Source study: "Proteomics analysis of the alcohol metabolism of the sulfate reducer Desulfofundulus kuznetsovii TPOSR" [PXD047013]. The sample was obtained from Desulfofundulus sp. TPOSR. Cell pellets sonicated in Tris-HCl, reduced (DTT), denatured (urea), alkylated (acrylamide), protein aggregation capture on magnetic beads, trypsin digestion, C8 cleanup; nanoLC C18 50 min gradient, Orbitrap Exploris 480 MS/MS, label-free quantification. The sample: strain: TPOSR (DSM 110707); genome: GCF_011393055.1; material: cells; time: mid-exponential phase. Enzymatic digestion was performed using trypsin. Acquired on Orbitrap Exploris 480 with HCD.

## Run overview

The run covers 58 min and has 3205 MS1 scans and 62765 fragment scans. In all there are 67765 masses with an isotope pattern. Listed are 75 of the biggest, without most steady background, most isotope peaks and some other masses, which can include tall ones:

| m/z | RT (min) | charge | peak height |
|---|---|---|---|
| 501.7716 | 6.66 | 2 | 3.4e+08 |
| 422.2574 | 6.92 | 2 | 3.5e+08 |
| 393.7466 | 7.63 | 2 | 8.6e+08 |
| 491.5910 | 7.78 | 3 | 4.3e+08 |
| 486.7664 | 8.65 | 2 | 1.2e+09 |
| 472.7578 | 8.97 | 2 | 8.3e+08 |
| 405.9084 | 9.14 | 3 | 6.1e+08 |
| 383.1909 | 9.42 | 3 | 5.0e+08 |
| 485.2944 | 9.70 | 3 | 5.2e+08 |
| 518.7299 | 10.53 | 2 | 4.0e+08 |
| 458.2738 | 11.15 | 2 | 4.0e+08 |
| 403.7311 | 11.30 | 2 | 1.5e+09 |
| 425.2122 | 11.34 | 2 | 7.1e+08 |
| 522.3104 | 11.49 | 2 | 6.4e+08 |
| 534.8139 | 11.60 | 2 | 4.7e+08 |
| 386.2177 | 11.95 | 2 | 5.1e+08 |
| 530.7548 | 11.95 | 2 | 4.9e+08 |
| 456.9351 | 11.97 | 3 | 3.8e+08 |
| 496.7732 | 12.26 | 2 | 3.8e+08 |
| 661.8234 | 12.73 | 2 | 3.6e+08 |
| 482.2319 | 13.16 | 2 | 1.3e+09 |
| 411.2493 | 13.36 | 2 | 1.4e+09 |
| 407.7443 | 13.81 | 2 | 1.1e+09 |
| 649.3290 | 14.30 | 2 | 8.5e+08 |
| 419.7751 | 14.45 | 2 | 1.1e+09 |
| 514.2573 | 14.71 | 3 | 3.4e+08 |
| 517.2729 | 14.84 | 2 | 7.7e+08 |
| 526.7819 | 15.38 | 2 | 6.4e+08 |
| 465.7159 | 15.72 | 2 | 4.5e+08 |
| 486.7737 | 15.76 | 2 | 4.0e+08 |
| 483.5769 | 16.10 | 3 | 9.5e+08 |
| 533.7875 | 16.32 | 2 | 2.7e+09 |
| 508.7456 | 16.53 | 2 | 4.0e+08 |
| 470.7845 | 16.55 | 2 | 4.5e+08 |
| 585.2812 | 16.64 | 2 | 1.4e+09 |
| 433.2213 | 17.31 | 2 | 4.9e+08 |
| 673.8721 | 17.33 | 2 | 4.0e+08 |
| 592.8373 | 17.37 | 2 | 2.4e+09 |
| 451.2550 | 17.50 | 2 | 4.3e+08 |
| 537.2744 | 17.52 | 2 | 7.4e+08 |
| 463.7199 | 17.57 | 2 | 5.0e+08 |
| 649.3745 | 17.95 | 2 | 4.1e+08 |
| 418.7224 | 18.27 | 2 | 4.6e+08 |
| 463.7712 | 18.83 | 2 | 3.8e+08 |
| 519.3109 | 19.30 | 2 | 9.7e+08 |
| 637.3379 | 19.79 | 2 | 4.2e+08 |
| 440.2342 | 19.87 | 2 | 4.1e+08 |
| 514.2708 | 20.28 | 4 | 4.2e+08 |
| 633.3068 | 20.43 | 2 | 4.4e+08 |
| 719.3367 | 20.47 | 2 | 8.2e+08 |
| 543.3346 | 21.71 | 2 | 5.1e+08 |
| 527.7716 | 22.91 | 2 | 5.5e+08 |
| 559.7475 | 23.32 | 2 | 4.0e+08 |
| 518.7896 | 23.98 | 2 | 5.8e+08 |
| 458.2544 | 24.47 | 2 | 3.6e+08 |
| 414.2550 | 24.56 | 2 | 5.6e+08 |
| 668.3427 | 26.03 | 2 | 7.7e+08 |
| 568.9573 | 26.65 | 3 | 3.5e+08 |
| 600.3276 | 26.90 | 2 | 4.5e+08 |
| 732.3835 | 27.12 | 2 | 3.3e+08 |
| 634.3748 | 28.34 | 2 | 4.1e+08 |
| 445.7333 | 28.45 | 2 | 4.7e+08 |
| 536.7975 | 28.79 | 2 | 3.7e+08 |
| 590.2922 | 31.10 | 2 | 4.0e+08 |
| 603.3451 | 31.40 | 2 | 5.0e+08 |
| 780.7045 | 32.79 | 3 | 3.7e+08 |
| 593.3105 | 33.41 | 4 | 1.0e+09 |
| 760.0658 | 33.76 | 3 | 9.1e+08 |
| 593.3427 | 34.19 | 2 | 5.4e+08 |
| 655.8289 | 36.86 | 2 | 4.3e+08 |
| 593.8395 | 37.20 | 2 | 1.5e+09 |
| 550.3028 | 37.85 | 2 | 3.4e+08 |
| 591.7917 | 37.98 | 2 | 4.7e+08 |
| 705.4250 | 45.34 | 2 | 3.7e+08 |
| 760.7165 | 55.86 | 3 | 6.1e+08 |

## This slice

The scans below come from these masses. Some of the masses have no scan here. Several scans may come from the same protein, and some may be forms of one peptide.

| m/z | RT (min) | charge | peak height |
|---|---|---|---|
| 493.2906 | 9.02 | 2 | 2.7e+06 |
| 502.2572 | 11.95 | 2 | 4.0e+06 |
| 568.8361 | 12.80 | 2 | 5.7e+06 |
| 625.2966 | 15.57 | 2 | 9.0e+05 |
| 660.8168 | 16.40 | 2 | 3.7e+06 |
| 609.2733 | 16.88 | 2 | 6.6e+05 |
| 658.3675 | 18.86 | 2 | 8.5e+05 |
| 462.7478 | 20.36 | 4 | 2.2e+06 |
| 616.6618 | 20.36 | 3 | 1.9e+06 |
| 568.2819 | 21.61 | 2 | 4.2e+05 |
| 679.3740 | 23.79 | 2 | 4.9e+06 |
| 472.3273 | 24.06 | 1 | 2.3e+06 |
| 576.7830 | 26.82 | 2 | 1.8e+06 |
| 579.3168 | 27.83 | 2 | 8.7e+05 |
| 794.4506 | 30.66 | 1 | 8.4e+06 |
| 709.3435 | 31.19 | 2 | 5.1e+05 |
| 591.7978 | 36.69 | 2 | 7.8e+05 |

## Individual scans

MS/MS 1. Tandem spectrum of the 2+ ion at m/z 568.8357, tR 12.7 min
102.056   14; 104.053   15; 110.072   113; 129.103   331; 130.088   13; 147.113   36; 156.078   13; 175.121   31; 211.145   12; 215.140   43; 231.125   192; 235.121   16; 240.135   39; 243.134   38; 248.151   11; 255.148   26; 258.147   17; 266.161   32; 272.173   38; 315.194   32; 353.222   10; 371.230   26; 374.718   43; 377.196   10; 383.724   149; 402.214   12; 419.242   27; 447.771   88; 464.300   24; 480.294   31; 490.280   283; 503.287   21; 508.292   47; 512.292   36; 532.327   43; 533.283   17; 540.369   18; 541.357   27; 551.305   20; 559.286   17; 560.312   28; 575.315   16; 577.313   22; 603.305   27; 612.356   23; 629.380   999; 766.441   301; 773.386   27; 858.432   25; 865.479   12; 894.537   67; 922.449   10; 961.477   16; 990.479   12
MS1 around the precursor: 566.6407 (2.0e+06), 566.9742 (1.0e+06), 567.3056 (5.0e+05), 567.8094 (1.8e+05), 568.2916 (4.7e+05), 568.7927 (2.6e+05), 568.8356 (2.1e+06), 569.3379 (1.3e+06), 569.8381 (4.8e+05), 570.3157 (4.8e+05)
Leading candidate: LEKHPLFPR (confidence 0.99)
From: Diaminopimelate epimerase (dapF, A0A1M6BQT5, Desulfofundulus thermosubterraneus)
Fragment ions:
| m/z | ion |
|---|---|
| 102.056 | E immonium |
| 110.072 | H immonium |
| 175.121 | y1 |
| 211.145 | internal-PL |
| 215.140 | a2 |
| 235.121 | internal-HP |
| 240.135 | internal-EK-H2O |
| 243.134 | b2 |
| 255.148 | y2-NH3 |
| 258.147 | internal-EK |
| 266.161 | internal-KH |
| 272.173 | y2 |
| 315.194 | y5^2+ |
| 353.222 | b3-H2O |
| 371.230 | b3 |
| 383.724 | y6^2+ |
| 402.214 | y3-NH3 |
| 419.242 | y3 |
| 447.771 | y7^2+ |
| 480.294 | a4 |
| 490.280 | b4-H2O |
| 503.287 | y8-H2O^2+ |
| 508.292 | b4 |
| 512.292 | y8^2+ |
| 532.327 | y4 |
| 612.356 | y5-NH3 |
| 629.380 | y5 |
| 766.441 | y6 |
| 894.537 | y7 |

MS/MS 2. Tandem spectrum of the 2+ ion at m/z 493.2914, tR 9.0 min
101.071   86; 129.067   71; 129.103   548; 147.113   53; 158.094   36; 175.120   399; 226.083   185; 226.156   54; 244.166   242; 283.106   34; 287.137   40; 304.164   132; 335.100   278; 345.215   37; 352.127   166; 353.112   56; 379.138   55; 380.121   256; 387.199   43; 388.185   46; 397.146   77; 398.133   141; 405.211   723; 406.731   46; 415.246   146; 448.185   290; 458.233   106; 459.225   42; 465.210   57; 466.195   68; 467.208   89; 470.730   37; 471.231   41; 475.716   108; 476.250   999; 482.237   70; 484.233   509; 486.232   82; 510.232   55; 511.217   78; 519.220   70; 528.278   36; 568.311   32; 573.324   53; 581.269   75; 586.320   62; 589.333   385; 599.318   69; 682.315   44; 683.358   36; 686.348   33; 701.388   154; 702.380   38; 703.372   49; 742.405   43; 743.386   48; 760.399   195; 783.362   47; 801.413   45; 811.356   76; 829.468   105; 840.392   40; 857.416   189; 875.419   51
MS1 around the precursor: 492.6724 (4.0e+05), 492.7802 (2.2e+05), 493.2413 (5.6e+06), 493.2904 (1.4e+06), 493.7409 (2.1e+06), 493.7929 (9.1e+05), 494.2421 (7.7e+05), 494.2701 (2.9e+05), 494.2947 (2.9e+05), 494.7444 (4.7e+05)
Leading candidate: GVKQDLTPK (confidence 0.90)
From: Stage 0 sporulation protein A homolog (SAMN02745219_00660, A0A1M6CG43, Desulfofundulus thermosubterraneus)
Fragment ions:
| m/z | ion |
|---|---|
| 101.071 | Q immonium |
| 129.103 | a2 |
| 147.113 | y1 |
| 226.156 | y2-H2O |
| 244.166 | y2 |
| 345.215 | y3 |
| 406.731 | y7-NH3^2+ |
| 415.246 | y7^2+ |
| 528.278 | b5 |
| 573.324 | y5 |
| 701.388 | y6 |
| 742.405 | b7 |
| 829.468 | y7 |

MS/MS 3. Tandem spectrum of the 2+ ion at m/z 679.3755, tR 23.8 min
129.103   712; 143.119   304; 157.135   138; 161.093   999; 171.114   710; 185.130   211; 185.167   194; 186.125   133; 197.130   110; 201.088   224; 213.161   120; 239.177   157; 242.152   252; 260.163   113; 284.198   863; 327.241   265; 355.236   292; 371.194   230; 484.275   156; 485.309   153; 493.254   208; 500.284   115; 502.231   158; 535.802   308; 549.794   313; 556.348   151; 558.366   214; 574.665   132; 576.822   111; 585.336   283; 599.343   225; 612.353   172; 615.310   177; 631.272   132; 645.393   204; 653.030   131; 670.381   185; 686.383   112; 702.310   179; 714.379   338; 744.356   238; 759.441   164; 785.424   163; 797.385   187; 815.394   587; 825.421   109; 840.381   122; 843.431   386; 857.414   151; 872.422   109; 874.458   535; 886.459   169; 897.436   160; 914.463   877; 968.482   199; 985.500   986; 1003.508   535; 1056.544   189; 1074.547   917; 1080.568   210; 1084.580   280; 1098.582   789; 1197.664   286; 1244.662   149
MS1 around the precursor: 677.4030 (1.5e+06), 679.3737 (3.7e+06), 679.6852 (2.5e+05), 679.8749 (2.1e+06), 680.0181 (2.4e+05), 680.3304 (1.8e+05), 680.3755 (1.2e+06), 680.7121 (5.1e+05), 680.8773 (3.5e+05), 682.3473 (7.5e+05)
Leading candidate: LGIAEDNSGKLVAA (confidence 0.99)
From: MinD superfamily P-loop ATPase, contains an inserted ferredoxin domain (SAMN02745219_02246, A0A1M6I8J5, Desulfofundulus thermosubterraneus)
Fragment ions:
| m/z | ion |
|---|---|
| 143.119 | a2 |
| 157.135 | internal-IA-CO |
| 161.093 | y2 |
| 171.114 | b2 |
| 185.130 | internal-IA |
| 185.167 | internal-LV-CO |
| 186.125 | internal-GK |
| 201.088 | internal-AE |
| 213.161 | internal-LV |
| 242.152 | y3-H2O |
| 260.163 | y3 |
| 284.198 | b3 |
| 327.241 | a4 |
| 355.236 | b4 |
| 371.194 | internal-GIAE |
| 484.275 | b5 |
| 493.254 | b10^2+ |
| 549.794 | b11^2+ |
| 558.366 | y6 |
| 645.393 | y7 |
| 759.441 | y8 |
| 840.381 | b9-NH3 |
| 857.414 | b9 |
| 874.458 | y9 |
| 968.482 | b10-NH3 |
| 985.500 | b10 |
| 1003.508 | y10 |
| 1056.544 | y11-H2O |
| 1074.547 | y11 |
| 1080.568 | b11-H2O |
| 1098.582 | b11 |
| 1197.664 | b12 |
| 1244.662 | y13 |

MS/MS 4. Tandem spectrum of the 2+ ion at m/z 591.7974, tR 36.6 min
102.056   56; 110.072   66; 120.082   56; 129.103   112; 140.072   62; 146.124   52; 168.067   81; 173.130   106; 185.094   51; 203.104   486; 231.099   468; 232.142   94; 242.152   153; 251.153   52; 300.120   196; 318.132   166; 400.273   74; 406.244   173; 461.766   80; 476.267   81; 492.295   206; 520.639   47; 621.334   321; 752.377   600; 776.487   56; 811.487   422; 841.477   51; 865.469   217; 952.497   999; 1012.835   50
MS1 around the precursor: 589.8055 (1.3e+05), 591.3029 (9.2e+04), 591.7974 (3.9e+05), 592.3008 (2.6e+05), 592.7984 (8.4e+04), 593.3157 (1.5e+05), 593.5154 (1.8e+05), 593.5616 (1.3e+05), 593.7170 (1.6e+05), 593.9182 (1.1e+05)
Leading candidate: TESLMEFIGR (confidence 0.99)
From: Transcriptional regulator containing PAS, AAA-type ATPase, and DNA-binding Fis domains (SAMN02745219_00106, A0A1M6AD35, Desulfofundulus thermosubterraneus)
Fragment ions:
| m/z | ion |
|---|---|
| 102.056 | E immonium |
| 120.082 | F immonium |
| 203.104 | a2 |
| 231.099 | b2 |
| 232.142 | y2 |
| 300.120 | b3-H2O |
| 318.132 | b3 |
| 492.295 | y4 |
| 621.334 | y5 |
| 752.377 | y6 |
| 865.469 | y7 |
| 952.497 | y8 |

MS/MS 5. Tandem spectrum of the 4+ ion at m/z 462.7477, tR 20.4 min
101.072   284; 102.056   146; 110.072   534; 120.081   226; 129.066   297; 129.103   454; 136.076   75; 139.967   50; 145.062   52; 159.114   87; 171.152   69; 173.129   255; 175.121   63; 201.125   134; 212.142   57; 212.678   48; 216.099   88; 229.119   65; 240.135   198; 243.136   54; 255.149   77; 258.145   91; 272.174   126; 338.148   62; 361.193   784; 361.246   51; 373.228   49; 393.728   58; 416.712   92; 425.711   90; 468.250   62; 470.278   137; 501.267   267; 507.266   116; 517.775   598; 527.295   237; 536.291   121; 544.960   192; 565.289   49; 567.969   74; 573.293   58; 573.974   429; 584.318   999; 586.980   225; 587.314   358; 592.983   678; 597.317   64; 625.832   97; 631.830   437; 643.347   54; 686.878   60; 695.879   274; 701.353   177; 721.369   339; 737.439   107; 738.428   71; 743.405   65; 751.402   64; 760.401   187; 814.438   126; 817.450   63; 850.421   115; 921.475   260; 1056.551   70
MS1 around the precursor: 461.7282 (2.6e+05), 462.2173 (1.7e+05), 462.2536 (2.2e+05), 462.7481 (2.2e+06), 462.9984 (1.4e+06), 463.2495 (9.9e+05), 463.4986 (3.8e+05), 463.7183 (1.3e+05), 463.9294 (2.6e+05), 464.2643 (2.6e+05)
Leading candidate: AGSLEKDLLAEHGGPTPR (confidence 0.99)
From: 4-hydroxy-3-methylbut-2-en-1-yl diphosphate synthase (flavodoxin) (ispG, A0A1M6B485, Desulfofundulus thermosubterraneus)
Fragment ions:
| m/z | ion |
|---|---|
| 101.072 | a2 |
| 102.056 | E immonium |
| 110.072 | H immonium |
| 129.066 | b2 |
| 145.062 | internal-GS |
| 173.129 | internal-SL-CO |
| 175.121 | y1 |
| 201.125 | internal-SL |
| 216.099 | b3 |
| 229.119 | internal-DL |
| 240.135 | internal-EK-H2O |
| 243.136 | internal-LE |
| 255.149 | y2-NH3 |
| 258.145 | internal-EK |
| 272.174 | y2 |
| 338.148 | internal-AEH |
| 361.193 | y7^2+ |
| 416.712 | y8-H2O^2+ |
| 425.711 | y8^2+ |
| 470.278 | y4 |
| 507.266 | y14^3+ |
| 517.775 | y10^2+ |
| 527.295 | y5 |
| 544.960 | y15^3+ |
| 573.974 | y16^3+ |
| 584.318 | y6 |
| 592.983 | y17^3+ |
| 631.830 | y12^2+ |
| 686.878 | y13-H2O^2+ |
| 695.879 | y13^2+ |
| 701.353 | b7 |
| 721.369 | y7 |
| 751.402 | y14-H2O^2+ |
| 760.401 | y14^2+ |
| 814.438 | b8 |
| 850.421 | y8 |

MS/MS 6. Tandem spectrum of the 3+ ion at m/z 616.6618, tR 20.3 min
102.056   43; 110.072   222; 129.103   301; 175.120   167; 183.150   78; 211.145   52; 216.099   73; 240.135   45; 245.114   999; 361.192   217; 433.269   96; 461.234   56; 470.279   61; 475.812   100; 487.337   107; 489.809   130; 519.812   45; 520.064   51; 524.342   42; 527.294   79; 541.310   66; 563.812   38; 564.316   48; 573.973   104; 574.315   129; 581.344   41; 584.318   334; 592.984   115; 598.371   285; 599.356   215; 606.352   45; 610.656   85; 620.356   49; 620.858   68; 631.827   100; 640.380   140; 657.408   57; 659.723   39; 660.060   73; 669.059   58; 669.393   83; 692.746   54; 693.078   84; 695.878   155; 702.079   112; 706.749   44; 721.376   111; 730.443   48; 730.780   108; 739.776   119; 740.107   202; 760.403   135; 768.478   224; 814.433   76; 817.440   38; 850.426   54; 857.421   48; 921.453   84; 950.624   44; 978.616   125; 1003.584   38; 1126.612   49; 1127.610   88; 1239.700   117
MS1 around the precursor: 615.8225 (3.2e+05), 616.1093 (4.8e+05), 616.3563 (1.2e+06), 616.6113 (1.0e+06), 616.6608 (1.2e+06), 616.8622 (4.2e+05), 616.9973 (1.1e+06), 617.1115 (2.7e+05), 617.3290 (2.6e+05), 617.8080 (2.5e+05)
The same neutral mass as scan 5, in a different charge state and at about the same time. Recurring here: that scan's y7, y7^2+, y8, y12^2+, y13^2+, y14^2+, y16^3+ and y17^3+.
Leading candidate: AGSLEKDLLAEHGGPTPR (confidence 0.99)
From: 4-hydroxy-3-methylbut-2-en-1-yl diphosphate synthase (flavodoxin) (ispG, A0A1M6B485, Desulfofundulus thermosubterraneus)
Fragment ions:
| m/z | ion |
|---|---|
| 102.056 | E immonium |
| 110.072 | H immonium |
| 175.120 | y1 |
| 216.099 | b3 |
| 361.192 | y7^2+ |
| 461.234 | y9^2+ |
| 470.279 | y4 |
| 527.294 | y5 |
| 573.973 | y16^3+ |
| 574.315 | y11^2+ |
| 584.318 | y6 |
| 592.984 | y17^3+ |
| 610.656 | precursor-H2O^3+ |
| 631.827 | y12^2+ |
| 695.878 | y13^2+ |
| 721.376 | y7 |
| 760.403 | y14^2+ |
| 814.433 | b8 |
| 850.426 | y8 |
| 921.453 | y9 |
| 1127.610 | b11 |

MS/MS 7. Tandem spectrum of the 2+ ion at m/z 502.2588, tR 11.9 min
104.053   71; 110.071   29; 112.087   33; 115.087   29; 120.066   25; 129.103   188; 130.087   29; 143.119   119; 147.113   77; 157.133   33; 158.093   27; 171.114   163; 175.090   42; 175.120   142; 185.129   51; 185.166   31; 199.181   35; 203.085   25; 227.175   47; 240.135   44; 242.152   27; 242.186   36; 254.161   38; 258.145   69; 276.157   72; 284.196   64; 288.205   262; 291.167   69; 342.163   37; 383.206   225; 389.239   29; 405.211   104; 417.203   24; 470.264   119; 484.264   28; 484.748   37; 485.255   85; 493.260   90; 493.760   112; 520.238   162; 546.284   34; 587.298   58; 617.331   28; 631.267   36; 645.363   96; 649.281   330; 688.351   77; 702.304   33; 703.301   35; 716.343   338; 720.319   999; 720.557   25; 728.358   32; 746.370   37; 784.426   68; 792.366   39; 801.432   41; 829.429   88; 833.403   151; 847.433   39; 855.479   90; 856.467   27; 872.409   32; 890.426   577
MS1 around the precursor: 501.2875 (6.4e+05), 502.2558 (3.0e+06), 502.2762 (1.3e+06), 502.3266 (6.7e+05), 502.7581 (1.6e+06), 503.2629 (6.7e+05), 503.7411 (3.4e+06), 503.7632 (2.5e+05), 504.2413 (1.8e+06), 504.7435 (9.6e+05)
Against scan 3, the neutral mass is about 354.23 Da lighter. The peaks in common include that scan's b2 and b3. Moved by the same mass: that scan's y7 to 291.167 (y3 here), y8 to 405.211 (y4 here), y10 to 649.281 (y6 here), y11 to 720.319 (y7 here), y13 to 890.426 (y9 here).
Leading candidate: LGIAEDNSGK (confidence 0.99)
From: MinD superfamily P-loop ATPase, contains an inserted ferredoxin domain (SAMN02745219_02246, A0A1M6I8J5, Desulfofundulus thermosubterraneus)
Fragment ions:
| m/z | ion |
|---|---|
| 129.103 | y1-H2O |
| 130.087 | y1-NH3 |
| 143.119 | a2 |
| 147.113 | y1 |
| 157.133 | internal-IA-CO |
| 171.114 | b2 |
| 185.129 | internal-IA |
| 242.152 | internal-GIA |
| 284.196 | b3 |
| 291.167 | y3 |
| 405.211 | y4 |
| 417.203 | y8^2+ |
| 520.238 | y5 |
| 631.267 | y6-H2O |
| 649.281 | y6 |
| 702.304 | y7-H2O |
| 720.319 | y7 |
| 833.403 | y8 |
| 872.409 | y9-H2O |
| 890.426 | y9 |

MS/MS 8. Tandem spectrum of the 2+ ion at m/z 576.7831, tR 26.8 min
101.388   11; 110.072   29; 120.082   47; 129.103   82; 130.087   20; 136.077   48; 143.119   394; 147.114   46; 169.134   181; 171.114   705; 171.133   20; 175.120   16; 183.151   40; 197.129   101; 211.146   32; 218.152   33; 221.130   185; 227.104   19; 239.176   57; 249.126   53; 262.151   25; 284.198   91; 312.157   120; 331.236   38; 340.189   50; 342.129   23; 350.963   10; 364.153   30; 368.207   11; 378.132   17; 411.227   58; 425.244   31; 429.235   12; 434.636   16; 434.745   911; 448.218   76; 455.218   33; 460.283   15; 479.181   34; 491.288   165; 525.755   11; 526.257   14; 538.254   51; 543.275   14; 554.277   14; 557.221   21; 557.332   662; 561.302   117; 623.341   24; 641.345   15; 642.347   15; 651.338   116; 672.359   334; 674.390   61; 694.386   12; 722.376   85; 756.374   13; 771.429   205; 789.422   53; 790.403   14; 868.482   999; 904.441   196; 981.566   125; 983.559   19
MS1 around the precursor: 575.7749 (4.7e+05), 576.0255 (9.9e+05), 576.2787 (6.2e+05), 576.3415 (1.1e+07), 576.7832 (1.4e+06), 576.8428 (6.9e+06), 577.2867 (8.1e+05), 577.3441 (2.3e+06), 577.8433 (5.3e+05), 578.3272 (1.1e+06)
Leading candidate: TFDDIIGESR (confidence 0.90)
From: Transcriptional regulator containing PAS, AAA-type ATPase, and DNA-binding Fis domains (SAMN02745219_00106, A0A1M6AD35, Desulfofundulus thermosubterraneus)
Fragment ions:
| m/z | ion |
|---|---|
| 120.082 | F immonium |
| 175.120 | y1 |
| 221.130 | a2 |
| 249.126 | b2 |
| 262.151 | y2 |
| 364.153 | b3 |
| 448.218 | y4 |
| 479.181 | b4 |
| 526.257 | y9^2+ |
| 561.302 | y5 |
| 674.390 | y6 |
| 789.422 | y7 |
| 904.441 | y8 |

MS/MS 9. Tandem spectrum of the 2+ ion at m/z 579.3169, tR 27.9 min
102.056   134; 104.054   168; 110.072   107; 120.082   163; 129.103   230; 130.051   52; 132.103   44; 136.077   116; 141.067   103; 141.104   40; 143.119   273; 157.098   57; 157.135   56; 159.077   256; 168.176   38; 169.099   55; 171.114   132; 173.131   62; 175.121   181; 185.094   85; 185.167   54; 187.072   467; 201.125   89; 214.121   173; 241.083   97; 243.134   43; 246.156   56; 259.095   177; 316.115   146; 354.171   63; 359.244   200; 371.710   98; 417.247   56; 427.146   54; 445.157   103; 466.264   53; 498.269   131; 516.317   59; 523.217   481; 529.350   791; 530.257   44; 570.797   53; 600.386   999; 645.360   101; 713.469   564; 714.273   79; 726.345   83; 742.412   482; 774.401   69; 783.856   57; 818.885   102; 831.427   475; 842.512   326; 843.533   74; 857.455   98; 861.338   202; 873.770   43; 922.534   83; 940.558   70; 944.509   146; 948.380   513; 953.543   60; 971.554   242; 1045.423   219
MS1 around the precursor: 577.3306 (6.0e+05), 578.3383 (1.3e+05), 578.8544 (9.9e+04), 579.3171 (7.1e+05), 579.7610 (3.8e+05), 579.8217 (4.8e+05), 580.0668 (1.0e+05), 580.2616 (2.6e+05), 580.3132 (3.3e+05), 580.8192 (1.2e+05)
Leading candidate: GEEELAGIIAR (confidence 0.99)
From: Ribosomal RNA small subunit methyltransferase H (rsmH, A0A1M6CBU5, Desulfofundulus thermosubterraneus)
Fragment ions:
| m/z | ion |
|---|---|
| 102.056 | E immonium |
| 143.119 | internal-GI-CO |
| 159.077 | a2 |
| 171.114 | internal-GI |
| 175.121 | y1 |
| 187.072 | b2 |
| 241.083 | internal-EE-H2O |
| 243.134 | internal-EL |
| 246.156 | y2 |
| 259.095 | internal-EE |
| 316.115 | b3 |
| 359.244 | y3 |
| 427.146 | b4-H2O |
| 445.157 | b4 |
| 529.350 | y5 |
| 570.797 | precursor-NH3^2+ |
| 600.386 | y6 |
| 713.469 | y7 |
| 842.512 | y8 |
| 953.543 | y9-H2O |
| 971.554 | y9 |

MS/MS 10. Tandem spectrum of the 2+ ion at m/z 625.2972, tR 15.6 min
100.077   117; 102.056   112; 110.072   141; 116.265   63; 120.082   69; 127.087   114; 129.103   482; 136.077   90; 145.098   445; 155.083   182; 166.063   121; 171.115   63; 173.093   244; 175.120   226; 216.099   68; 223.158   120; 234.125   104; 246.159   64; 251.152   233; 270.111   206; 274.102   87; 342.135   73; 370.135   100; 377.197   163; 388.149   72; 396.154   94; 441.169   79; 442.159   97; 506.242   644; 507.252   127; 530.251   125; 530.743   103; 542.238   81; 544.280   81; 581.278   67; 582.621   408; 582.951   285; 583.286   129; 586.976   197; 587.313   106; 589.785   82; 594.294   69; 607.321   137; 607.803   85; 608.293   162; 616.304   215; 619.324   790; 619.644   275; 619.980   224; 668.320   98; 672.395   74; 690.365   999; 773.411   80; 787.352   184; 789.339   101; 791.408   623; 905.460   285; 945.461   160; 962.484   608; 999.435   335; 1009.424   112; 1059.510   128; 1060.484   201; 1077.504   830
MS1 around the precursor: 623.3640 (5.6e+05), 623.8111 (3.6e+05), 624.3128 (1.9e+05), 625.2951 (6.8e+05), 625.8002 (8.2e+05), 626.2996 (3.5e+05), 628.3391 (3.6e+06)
Leading candidate: ATDGNTAIEMAR (confidence 0.99)
From: Stage 0 sporulation protein A homolog (SAMN02745219_00660, A0A1M6CG43, Desulfofundulus thermosubterraneus)
Fragment ions:
| m/z | ion |
|---|---|
| 102.056 | E immonium |
| 145.098 | a2 |
| 155.083 | b2-H2O |
| 173.093 | b2 |
| 175.120 | y1 |
| 216.099 | internal-NT |
| 246.159 | y2 |
| 270.111 | b3-H2O |
| 377.197 | y3 |
| 388.149 | internal-TDGN |
| 441.169 | b5-H2O |
| 442.159 | b5-NH3 |
| 506.242 | y4 |
| 530.251 | y10-H2O^2+ |
| 530.743 | y10-NH3^2+ |
| 581.278 | y11-NH3^2+ |
| 589.785 | y11^2+ |
| 616.304 | precursor-H2O^2+ |
| 619.324 | y5 |
| 690.365 | y6 |
| 773.411 | y7-H2O |
| 791.408 | y7 |
| 905.460 | y8 |
| 945.461 | y9-NH3 |
| 962.484 | y9 |
| 1059.510 | y10-H2O |
| 1060.484 | y10-NH3 |
| 1077.504 | y10 |

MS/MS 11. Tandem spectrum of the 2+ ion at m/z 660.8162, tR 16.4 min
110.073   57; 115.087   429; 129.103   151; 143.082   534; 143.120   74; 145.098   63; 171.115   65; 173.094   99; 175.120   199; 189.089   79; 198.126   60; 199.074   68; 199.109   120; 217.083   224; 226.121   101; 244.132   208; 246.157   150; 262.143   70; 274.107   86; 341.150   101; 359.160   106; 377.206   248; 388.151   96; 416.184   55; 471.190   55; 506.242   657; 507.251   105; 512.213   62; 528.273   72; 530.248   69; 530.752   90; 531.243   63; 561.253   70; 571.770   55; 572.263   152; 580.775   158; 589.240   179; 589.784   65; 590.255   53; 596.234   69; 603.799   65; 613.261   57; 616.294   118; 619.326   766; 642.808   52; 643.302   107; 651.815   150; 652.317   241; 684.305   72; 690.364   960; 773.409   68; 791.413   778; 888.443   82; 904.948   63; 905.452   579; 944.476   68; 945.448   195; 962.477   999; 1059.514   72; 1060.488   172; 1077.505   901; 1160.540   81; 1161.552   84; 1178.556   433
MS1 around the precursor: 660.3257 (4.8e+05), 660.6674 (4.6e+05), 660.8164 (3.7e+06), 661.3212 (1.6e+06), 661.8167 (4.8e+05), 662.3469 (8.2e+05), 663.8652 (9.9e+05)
Against scan 10, this peptide measures about 71.04 Da heavier. Shared peaks include that scan's y4, y5, y6, y7, y8, y9, y10 and y11^2+. Moved by the same mass: scan 10's b2 to 244.132 (b3 here).
Leading candidate: AATDGNTAIEMAR (confidence 0.99)
From: Stage 0 sporulation protein A homolog (SAMN02745219_00660, A0A1M6CG43, Desulfofundulus thermosubterraneus)
Fragment ions:
| m/z | ion |
|---|---|
| 115.087 | a2 |
| 143.082 | b2 |
| 145.098 | internal-AT-CO |
| 173.094 | internal-AT |
| 175.120 | y1 |
| 189.089 | internal-TD-CO |
| 199.074 | internal-TD-H2O |
| 217.083 | internal-TD |
| 226.121 | b3-H2O |
| 244.132 | b3 |
| 246.157 | y2 |
| 274.107 | internal-TDG |
| 341.150 | b4-H2O |
| 359.160 | b4 |
| 388.151 | internal-TDGN |
| 416.184 | b5 |
| 506.242 | y4 |
| 512.213 | b6-H2O |
| 530.248 | y10-H2O^2+ |
| 530.752 | y10-H2O^2+ iso1 |
| 580.775 | y11-H2O^2+ |
| 589.784 | y11^2+ |
| 613.261 | b7-H2O |
| 616.294 | y12-H2O^2+ |
| 619.326 | y5 |
| 651.815 | precursor-H2O^2+ |
| 684.305 | b8-H2O |
| 690.364 | y6 |
| 773.409 | y7-H2O |
| 791.413 | y7 |
| 905.452 | y8 |
| 944.476 | y9-H2O |
| 945.448 | y9-NH3 |
| 962.477 | y9 |
| 1060.488 | y10-NH3 |
| 1077.505 | y10 |
| 1160.540 | y11-H2O |
| 1161.552 | y11-H2O iso1 |
| 1178.556 | y11 |

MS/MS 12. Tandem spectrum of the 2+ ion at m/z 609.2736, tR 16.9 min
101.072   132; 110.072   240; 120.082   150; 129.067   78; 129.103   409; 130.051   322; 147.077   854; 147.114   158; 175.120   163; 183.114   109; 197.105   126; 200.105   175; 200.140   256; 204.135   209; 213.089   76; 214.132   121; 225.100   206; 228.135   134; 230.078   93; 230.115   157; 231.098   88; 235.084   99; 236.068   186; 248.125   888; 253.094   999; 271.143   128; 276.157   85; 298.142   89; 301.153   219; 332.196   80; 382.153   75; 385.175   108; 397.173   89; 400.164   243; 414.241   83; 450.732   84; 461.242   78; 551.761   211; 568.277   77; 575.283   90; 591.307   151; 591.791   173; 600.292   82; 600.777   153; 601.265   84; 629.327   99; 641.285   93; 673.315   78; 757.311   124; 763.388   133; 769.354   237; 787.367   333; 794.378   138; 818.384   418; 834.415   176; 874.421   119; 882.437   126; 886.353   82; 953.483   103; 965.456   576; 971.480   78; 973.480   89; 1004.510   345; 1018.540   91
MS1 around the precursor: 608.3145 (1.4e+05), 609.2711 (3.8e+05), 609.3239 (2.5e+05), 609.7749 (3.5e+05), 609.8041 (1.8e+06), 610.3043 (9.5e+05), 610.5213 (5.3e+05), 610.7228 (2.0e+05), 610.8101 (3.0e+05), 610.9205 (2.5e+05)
Leading candidate: DHFGWNEQGK (confidence 0.99)
From: Transcriptional regulator containing PAS, AAA-type ATPase, and DNA-binding Fis domains (SAMN02745219_00106, A0A1M6AD35, Desulfofundulus thermosubterraneus)
Fragment ions:
| m/z | ion |
|---|---|
| 101.072 | Q immonium |
| 110.072 | H immonium |
| 120.082 | F immonium |
| 129.103 | y1-H2O |
| 147.114 | y1 |
| 204.135 | y2 |
| 225.100 | a2 |
| 235.084 | b2-H2O |
| 253.094 | b2 |
| 332.196 | y3 |
| 382.153 | b3-H2O |
| 400.164 | b3 |
| 461.242 | y4 |
| 551.761 | y9^2+ |
| 575.283 | y5 |
| 757.311 | b6 |
| 818.384 | y7 |
| 886.353 | b7 |
| 965.456 | y8 |

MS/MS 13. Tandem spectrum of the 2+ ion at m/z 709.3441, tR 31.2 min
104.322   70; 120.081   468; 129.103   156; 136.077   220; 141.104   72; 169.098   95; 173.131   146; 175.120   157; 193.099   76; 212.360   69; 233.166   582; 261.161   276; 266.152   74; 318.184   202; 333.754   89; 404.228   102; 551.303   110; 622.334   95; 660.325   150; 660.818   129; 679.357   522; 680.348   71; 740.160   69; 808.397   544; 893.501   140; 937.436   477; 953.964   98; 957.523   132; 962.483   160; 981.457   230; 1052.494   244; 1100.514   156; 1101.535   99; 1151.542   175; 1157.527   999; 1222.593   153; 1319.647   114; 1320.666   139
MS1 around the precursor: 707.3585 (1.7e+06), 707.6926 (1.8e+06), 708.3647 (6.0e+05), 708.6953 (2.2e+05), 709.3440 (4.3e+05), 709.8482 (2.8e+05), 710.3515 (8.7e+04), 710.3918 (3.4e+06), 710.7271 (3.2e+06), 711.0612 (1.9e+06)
Leading candidate: LFGYEEGAFTGAR (confidence 0.99)
From: Transcriptional regulator containing PAS, AAA-type ATPase, and DNA-binding Fis domains (SAMN02745219_00106, A0A1M6AD35, Desulfofundulus thermosubterraneus)
Fragment ions:
| m/z | ion |
|---|---|
| 120.081 | F immonium |
| 136.077 | Y immonium |
| 175.120 | y1 |
| 233.166 | a2 |
| 261.161 | b2 |
| 318.184 | b3 |
| 404.228 | y4 |
| 551.303 | y5 |
| 622.334 | y6 |
| 679.357 | y7 |
| 808.397 | y8 |
| 937.436 | y9 |
| 1100.514 | y10 |
| 1157.527 | y11 |

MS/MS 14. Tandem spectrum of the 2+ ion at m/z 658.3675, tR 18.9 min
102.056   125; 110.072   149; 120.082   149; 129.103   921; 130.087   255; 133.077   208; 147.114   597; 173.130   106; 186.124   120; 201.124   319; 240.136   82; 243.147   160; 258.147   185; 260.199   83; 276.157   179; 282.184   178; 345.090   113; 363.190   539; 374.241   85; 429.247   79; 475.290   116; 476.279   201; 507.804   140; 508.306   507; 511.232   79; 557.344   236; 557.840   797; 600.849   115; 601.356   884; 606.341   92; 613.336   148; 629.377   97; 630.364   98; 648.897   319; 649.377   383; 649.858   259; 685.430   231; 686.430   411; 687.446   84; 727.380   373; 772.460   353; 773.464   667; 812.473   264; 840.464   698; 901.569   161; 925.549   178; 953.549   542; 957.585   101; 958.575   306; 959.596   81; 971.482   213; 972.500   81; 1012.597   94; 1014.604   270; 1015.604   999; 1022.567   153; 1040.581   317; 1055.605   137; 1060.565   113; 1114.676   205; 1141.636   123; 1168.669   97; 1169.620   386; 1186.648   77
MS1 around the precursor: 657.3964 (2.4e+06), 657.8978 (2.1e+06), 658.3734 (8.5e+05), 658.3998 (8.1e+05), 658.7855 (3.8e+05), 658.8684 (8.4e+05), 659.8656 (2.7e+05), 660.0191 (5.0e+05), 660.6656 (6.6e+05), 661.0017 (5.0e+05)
Leading candidate: VREVENILSEK (confidence 0.99)
From: 4-hydroxy-3-methylbut-2-en-1-yl diphosphate synthase (flavodoxin) (ispG, A0A1M6B485, Desulfofundulus thermosubterraneus)
Fragment ions:
| m/z | ion |
|---|---|
| 102.056 | E immonium |
| 129.103 | y1-H2O |
| 130.087 | y1-NH3 |
| 147.114 | y1 |
| 258.147 | y2-H2O |
| 276.157 | y2 |
| 363.190 | y3 |
| 476.279 | y4 |
| 613.336 | b5 |
| 649.858 | precursor-NH3^2+ |
| 727.380 | b6 |
| 812.473 | a7 |
| 840.464 | b7 |
| 925.549 | a8 |
| 953.549 | b8 |
| 1022.567 | b9-H2O |
| 1040.581 | b9 |
| 1060.565 | y9 |
| 1141.636 | a10 |
| 1169.620 | b10 |

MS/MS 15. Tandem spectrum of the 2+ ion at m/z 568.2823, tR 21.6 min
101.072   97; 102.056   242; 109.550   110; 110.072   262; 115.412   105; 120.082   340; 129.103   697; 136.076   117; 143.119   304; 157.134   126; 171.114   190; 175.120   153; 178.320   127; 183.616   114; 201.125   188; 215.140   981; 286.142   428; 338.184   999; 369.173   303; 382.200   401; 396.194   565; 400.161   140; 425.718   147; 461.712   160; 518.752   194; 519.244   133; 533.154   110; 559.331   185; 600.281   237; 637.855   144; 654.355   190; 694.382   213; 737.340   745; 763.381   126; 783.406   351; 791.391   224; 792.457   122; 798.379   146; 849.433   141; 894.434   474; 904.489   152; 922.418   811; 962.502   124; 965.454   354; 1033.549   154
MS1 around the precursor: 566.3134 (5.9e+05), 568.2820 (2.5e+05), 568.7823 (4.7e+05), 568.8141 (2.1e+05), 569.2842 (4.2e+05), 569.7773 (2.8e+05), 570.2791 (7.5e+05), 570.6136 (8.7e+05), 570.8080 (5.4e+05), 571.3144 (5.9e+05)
Leading candidate: VADIHFDYR (confidence 0.99)
From: 4-hydroxy-3-methylbut-2-en-1-yl diphosphate synthase (flavodoxin) (ispG, A0A1M6B485, Desulfofundulus thermosubterraneus)
Fragment ions:
| m/z | ion |
|---|---|
| 110.072 | H immonium |
| 120.082 | F immonium |
| 136.076 | Y immonium |
| 143.119 | a2 |
| 171.114 | b2 |
| 175.120 | y1 |
| 286.142 | b3 |
| 338.184 | y2 |
| 369.173 | y5^2+ |
| 400.161 | internal-HFD |
| 425.718 | y6^2+ |
| 518.752 | y8^2+ |
| 600.281 | y4 |
| 737.340 | y5 |
| 798.379 | b7 |
| 965.454 | y7 |

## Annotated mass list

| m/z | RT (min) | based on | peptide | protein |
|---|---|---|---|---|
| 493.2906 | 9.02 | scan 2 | GVKQDLTPK | Stage 0 sporulation protein A homolog (A0A1M6CG43) |
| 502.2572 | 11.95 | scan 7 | LGIAEDNSGK | MinD superfamily P-loop ATPase, contains an inserted ferredoxin domain (A0A1M6I8J5) |
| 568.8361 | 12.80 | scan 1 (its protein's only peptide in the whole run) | LEKHPLFPR | dapF (rests on one peptide) |
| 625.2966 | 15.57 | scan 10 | ATDGNTAIEMAR | Stage 0 sporulation protein A homolog (A0A1M6CG43) |
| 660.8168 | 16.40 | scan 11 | AATDGNTAIEMAR | Stage 0 sporulation protein A homolog (A0A1M6CG43) |
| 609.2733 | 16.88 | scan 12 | DHFGWNEQGK | Transcriptional regulator containing PAS, AAA-type ATPase, and DNA-binding Fis domains (A0A1M6AD35) |
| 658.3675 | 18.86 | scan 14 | VREVENILSEK | ispG |
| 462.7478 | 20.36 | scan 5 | AGSLEKDLLAEHGGPTPR | ispG |
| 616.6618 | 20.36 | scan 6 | AGSLEKDLLAEHGGPTPR | ispG |
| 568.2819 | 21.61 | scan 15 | VADIHFDYR | ispG |
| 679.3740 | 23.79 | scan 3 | LGIAEDNSGKLVAA | MinD superfamily P-loop ATPase, contains an inserted ferredoxin domain (A0A1M6I8J5) |
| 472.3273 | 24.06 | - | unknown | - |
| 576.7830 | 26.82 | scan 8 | TFDDIIGESR | Transcriptional regulator containing PAS, AAA-type ATPase, and DNA-binding Fis domains (A0A1M6AD35) |
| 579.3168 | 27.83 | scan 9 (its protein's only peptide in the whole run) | GEEELAGIIAR | rsmH (rests on one peptide) |
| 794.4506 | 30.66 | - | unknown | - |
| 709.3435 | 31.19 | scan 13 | LFGYEEGAFTGAR | Transcriptional regulator containing PAS, AAA-type ATPase, and DNA-binding Fis domains (A0A1M6AD35) |
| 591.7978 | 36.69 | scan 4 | TESLMEFIGR | Transcriptional regulator containing PAS, AAA-type ATPase, and DNA-binding Fis domains (A0A1M6AD35) |

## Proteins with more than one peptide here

- Scans 2, 10 and 11: 3 peptides of Stage 0 sporulation protein A homolog (SAMN02745219_00660, A0A1M6CG43, Desulfofundulus thermosubterraneus). These scans cover residues 30-42 and 156-164 of its 236 residues.
- Scans 3 and 7: 2 peptides of MinD superfamily P-loop ATPase, contains an inserted ferredoxin domain (SAMN02745219_02246, A0A1M6I8J5, Desulfofundulus thermosubterraneus). These scans cover residues 134-147 of its 288 residues.
- Scans 4, 8, 12 and 13: 4 peptides of Transcriptional regulator containing PAS, AAA-type ATPase, and DNA-binding Fis domains (SAMN02745219_00106, A0A1M6AD35, Desulfofundulus thermosubterraneus). These scans cover residues 123-132, 277-286, 350-362 and 560-569 of its 606 residues.
- Scans 5, 6, 14 and 15: 3 peptides of 4-hydroxy-3-methylbut-2-en-1-yl diphosphate synthase (flavodoxin) (ispG, A0A1M6B485, Desulfofundulus thermosubterraneus). These scans cover residues 78-86, 132-149 and 343-353 of its 353 residues.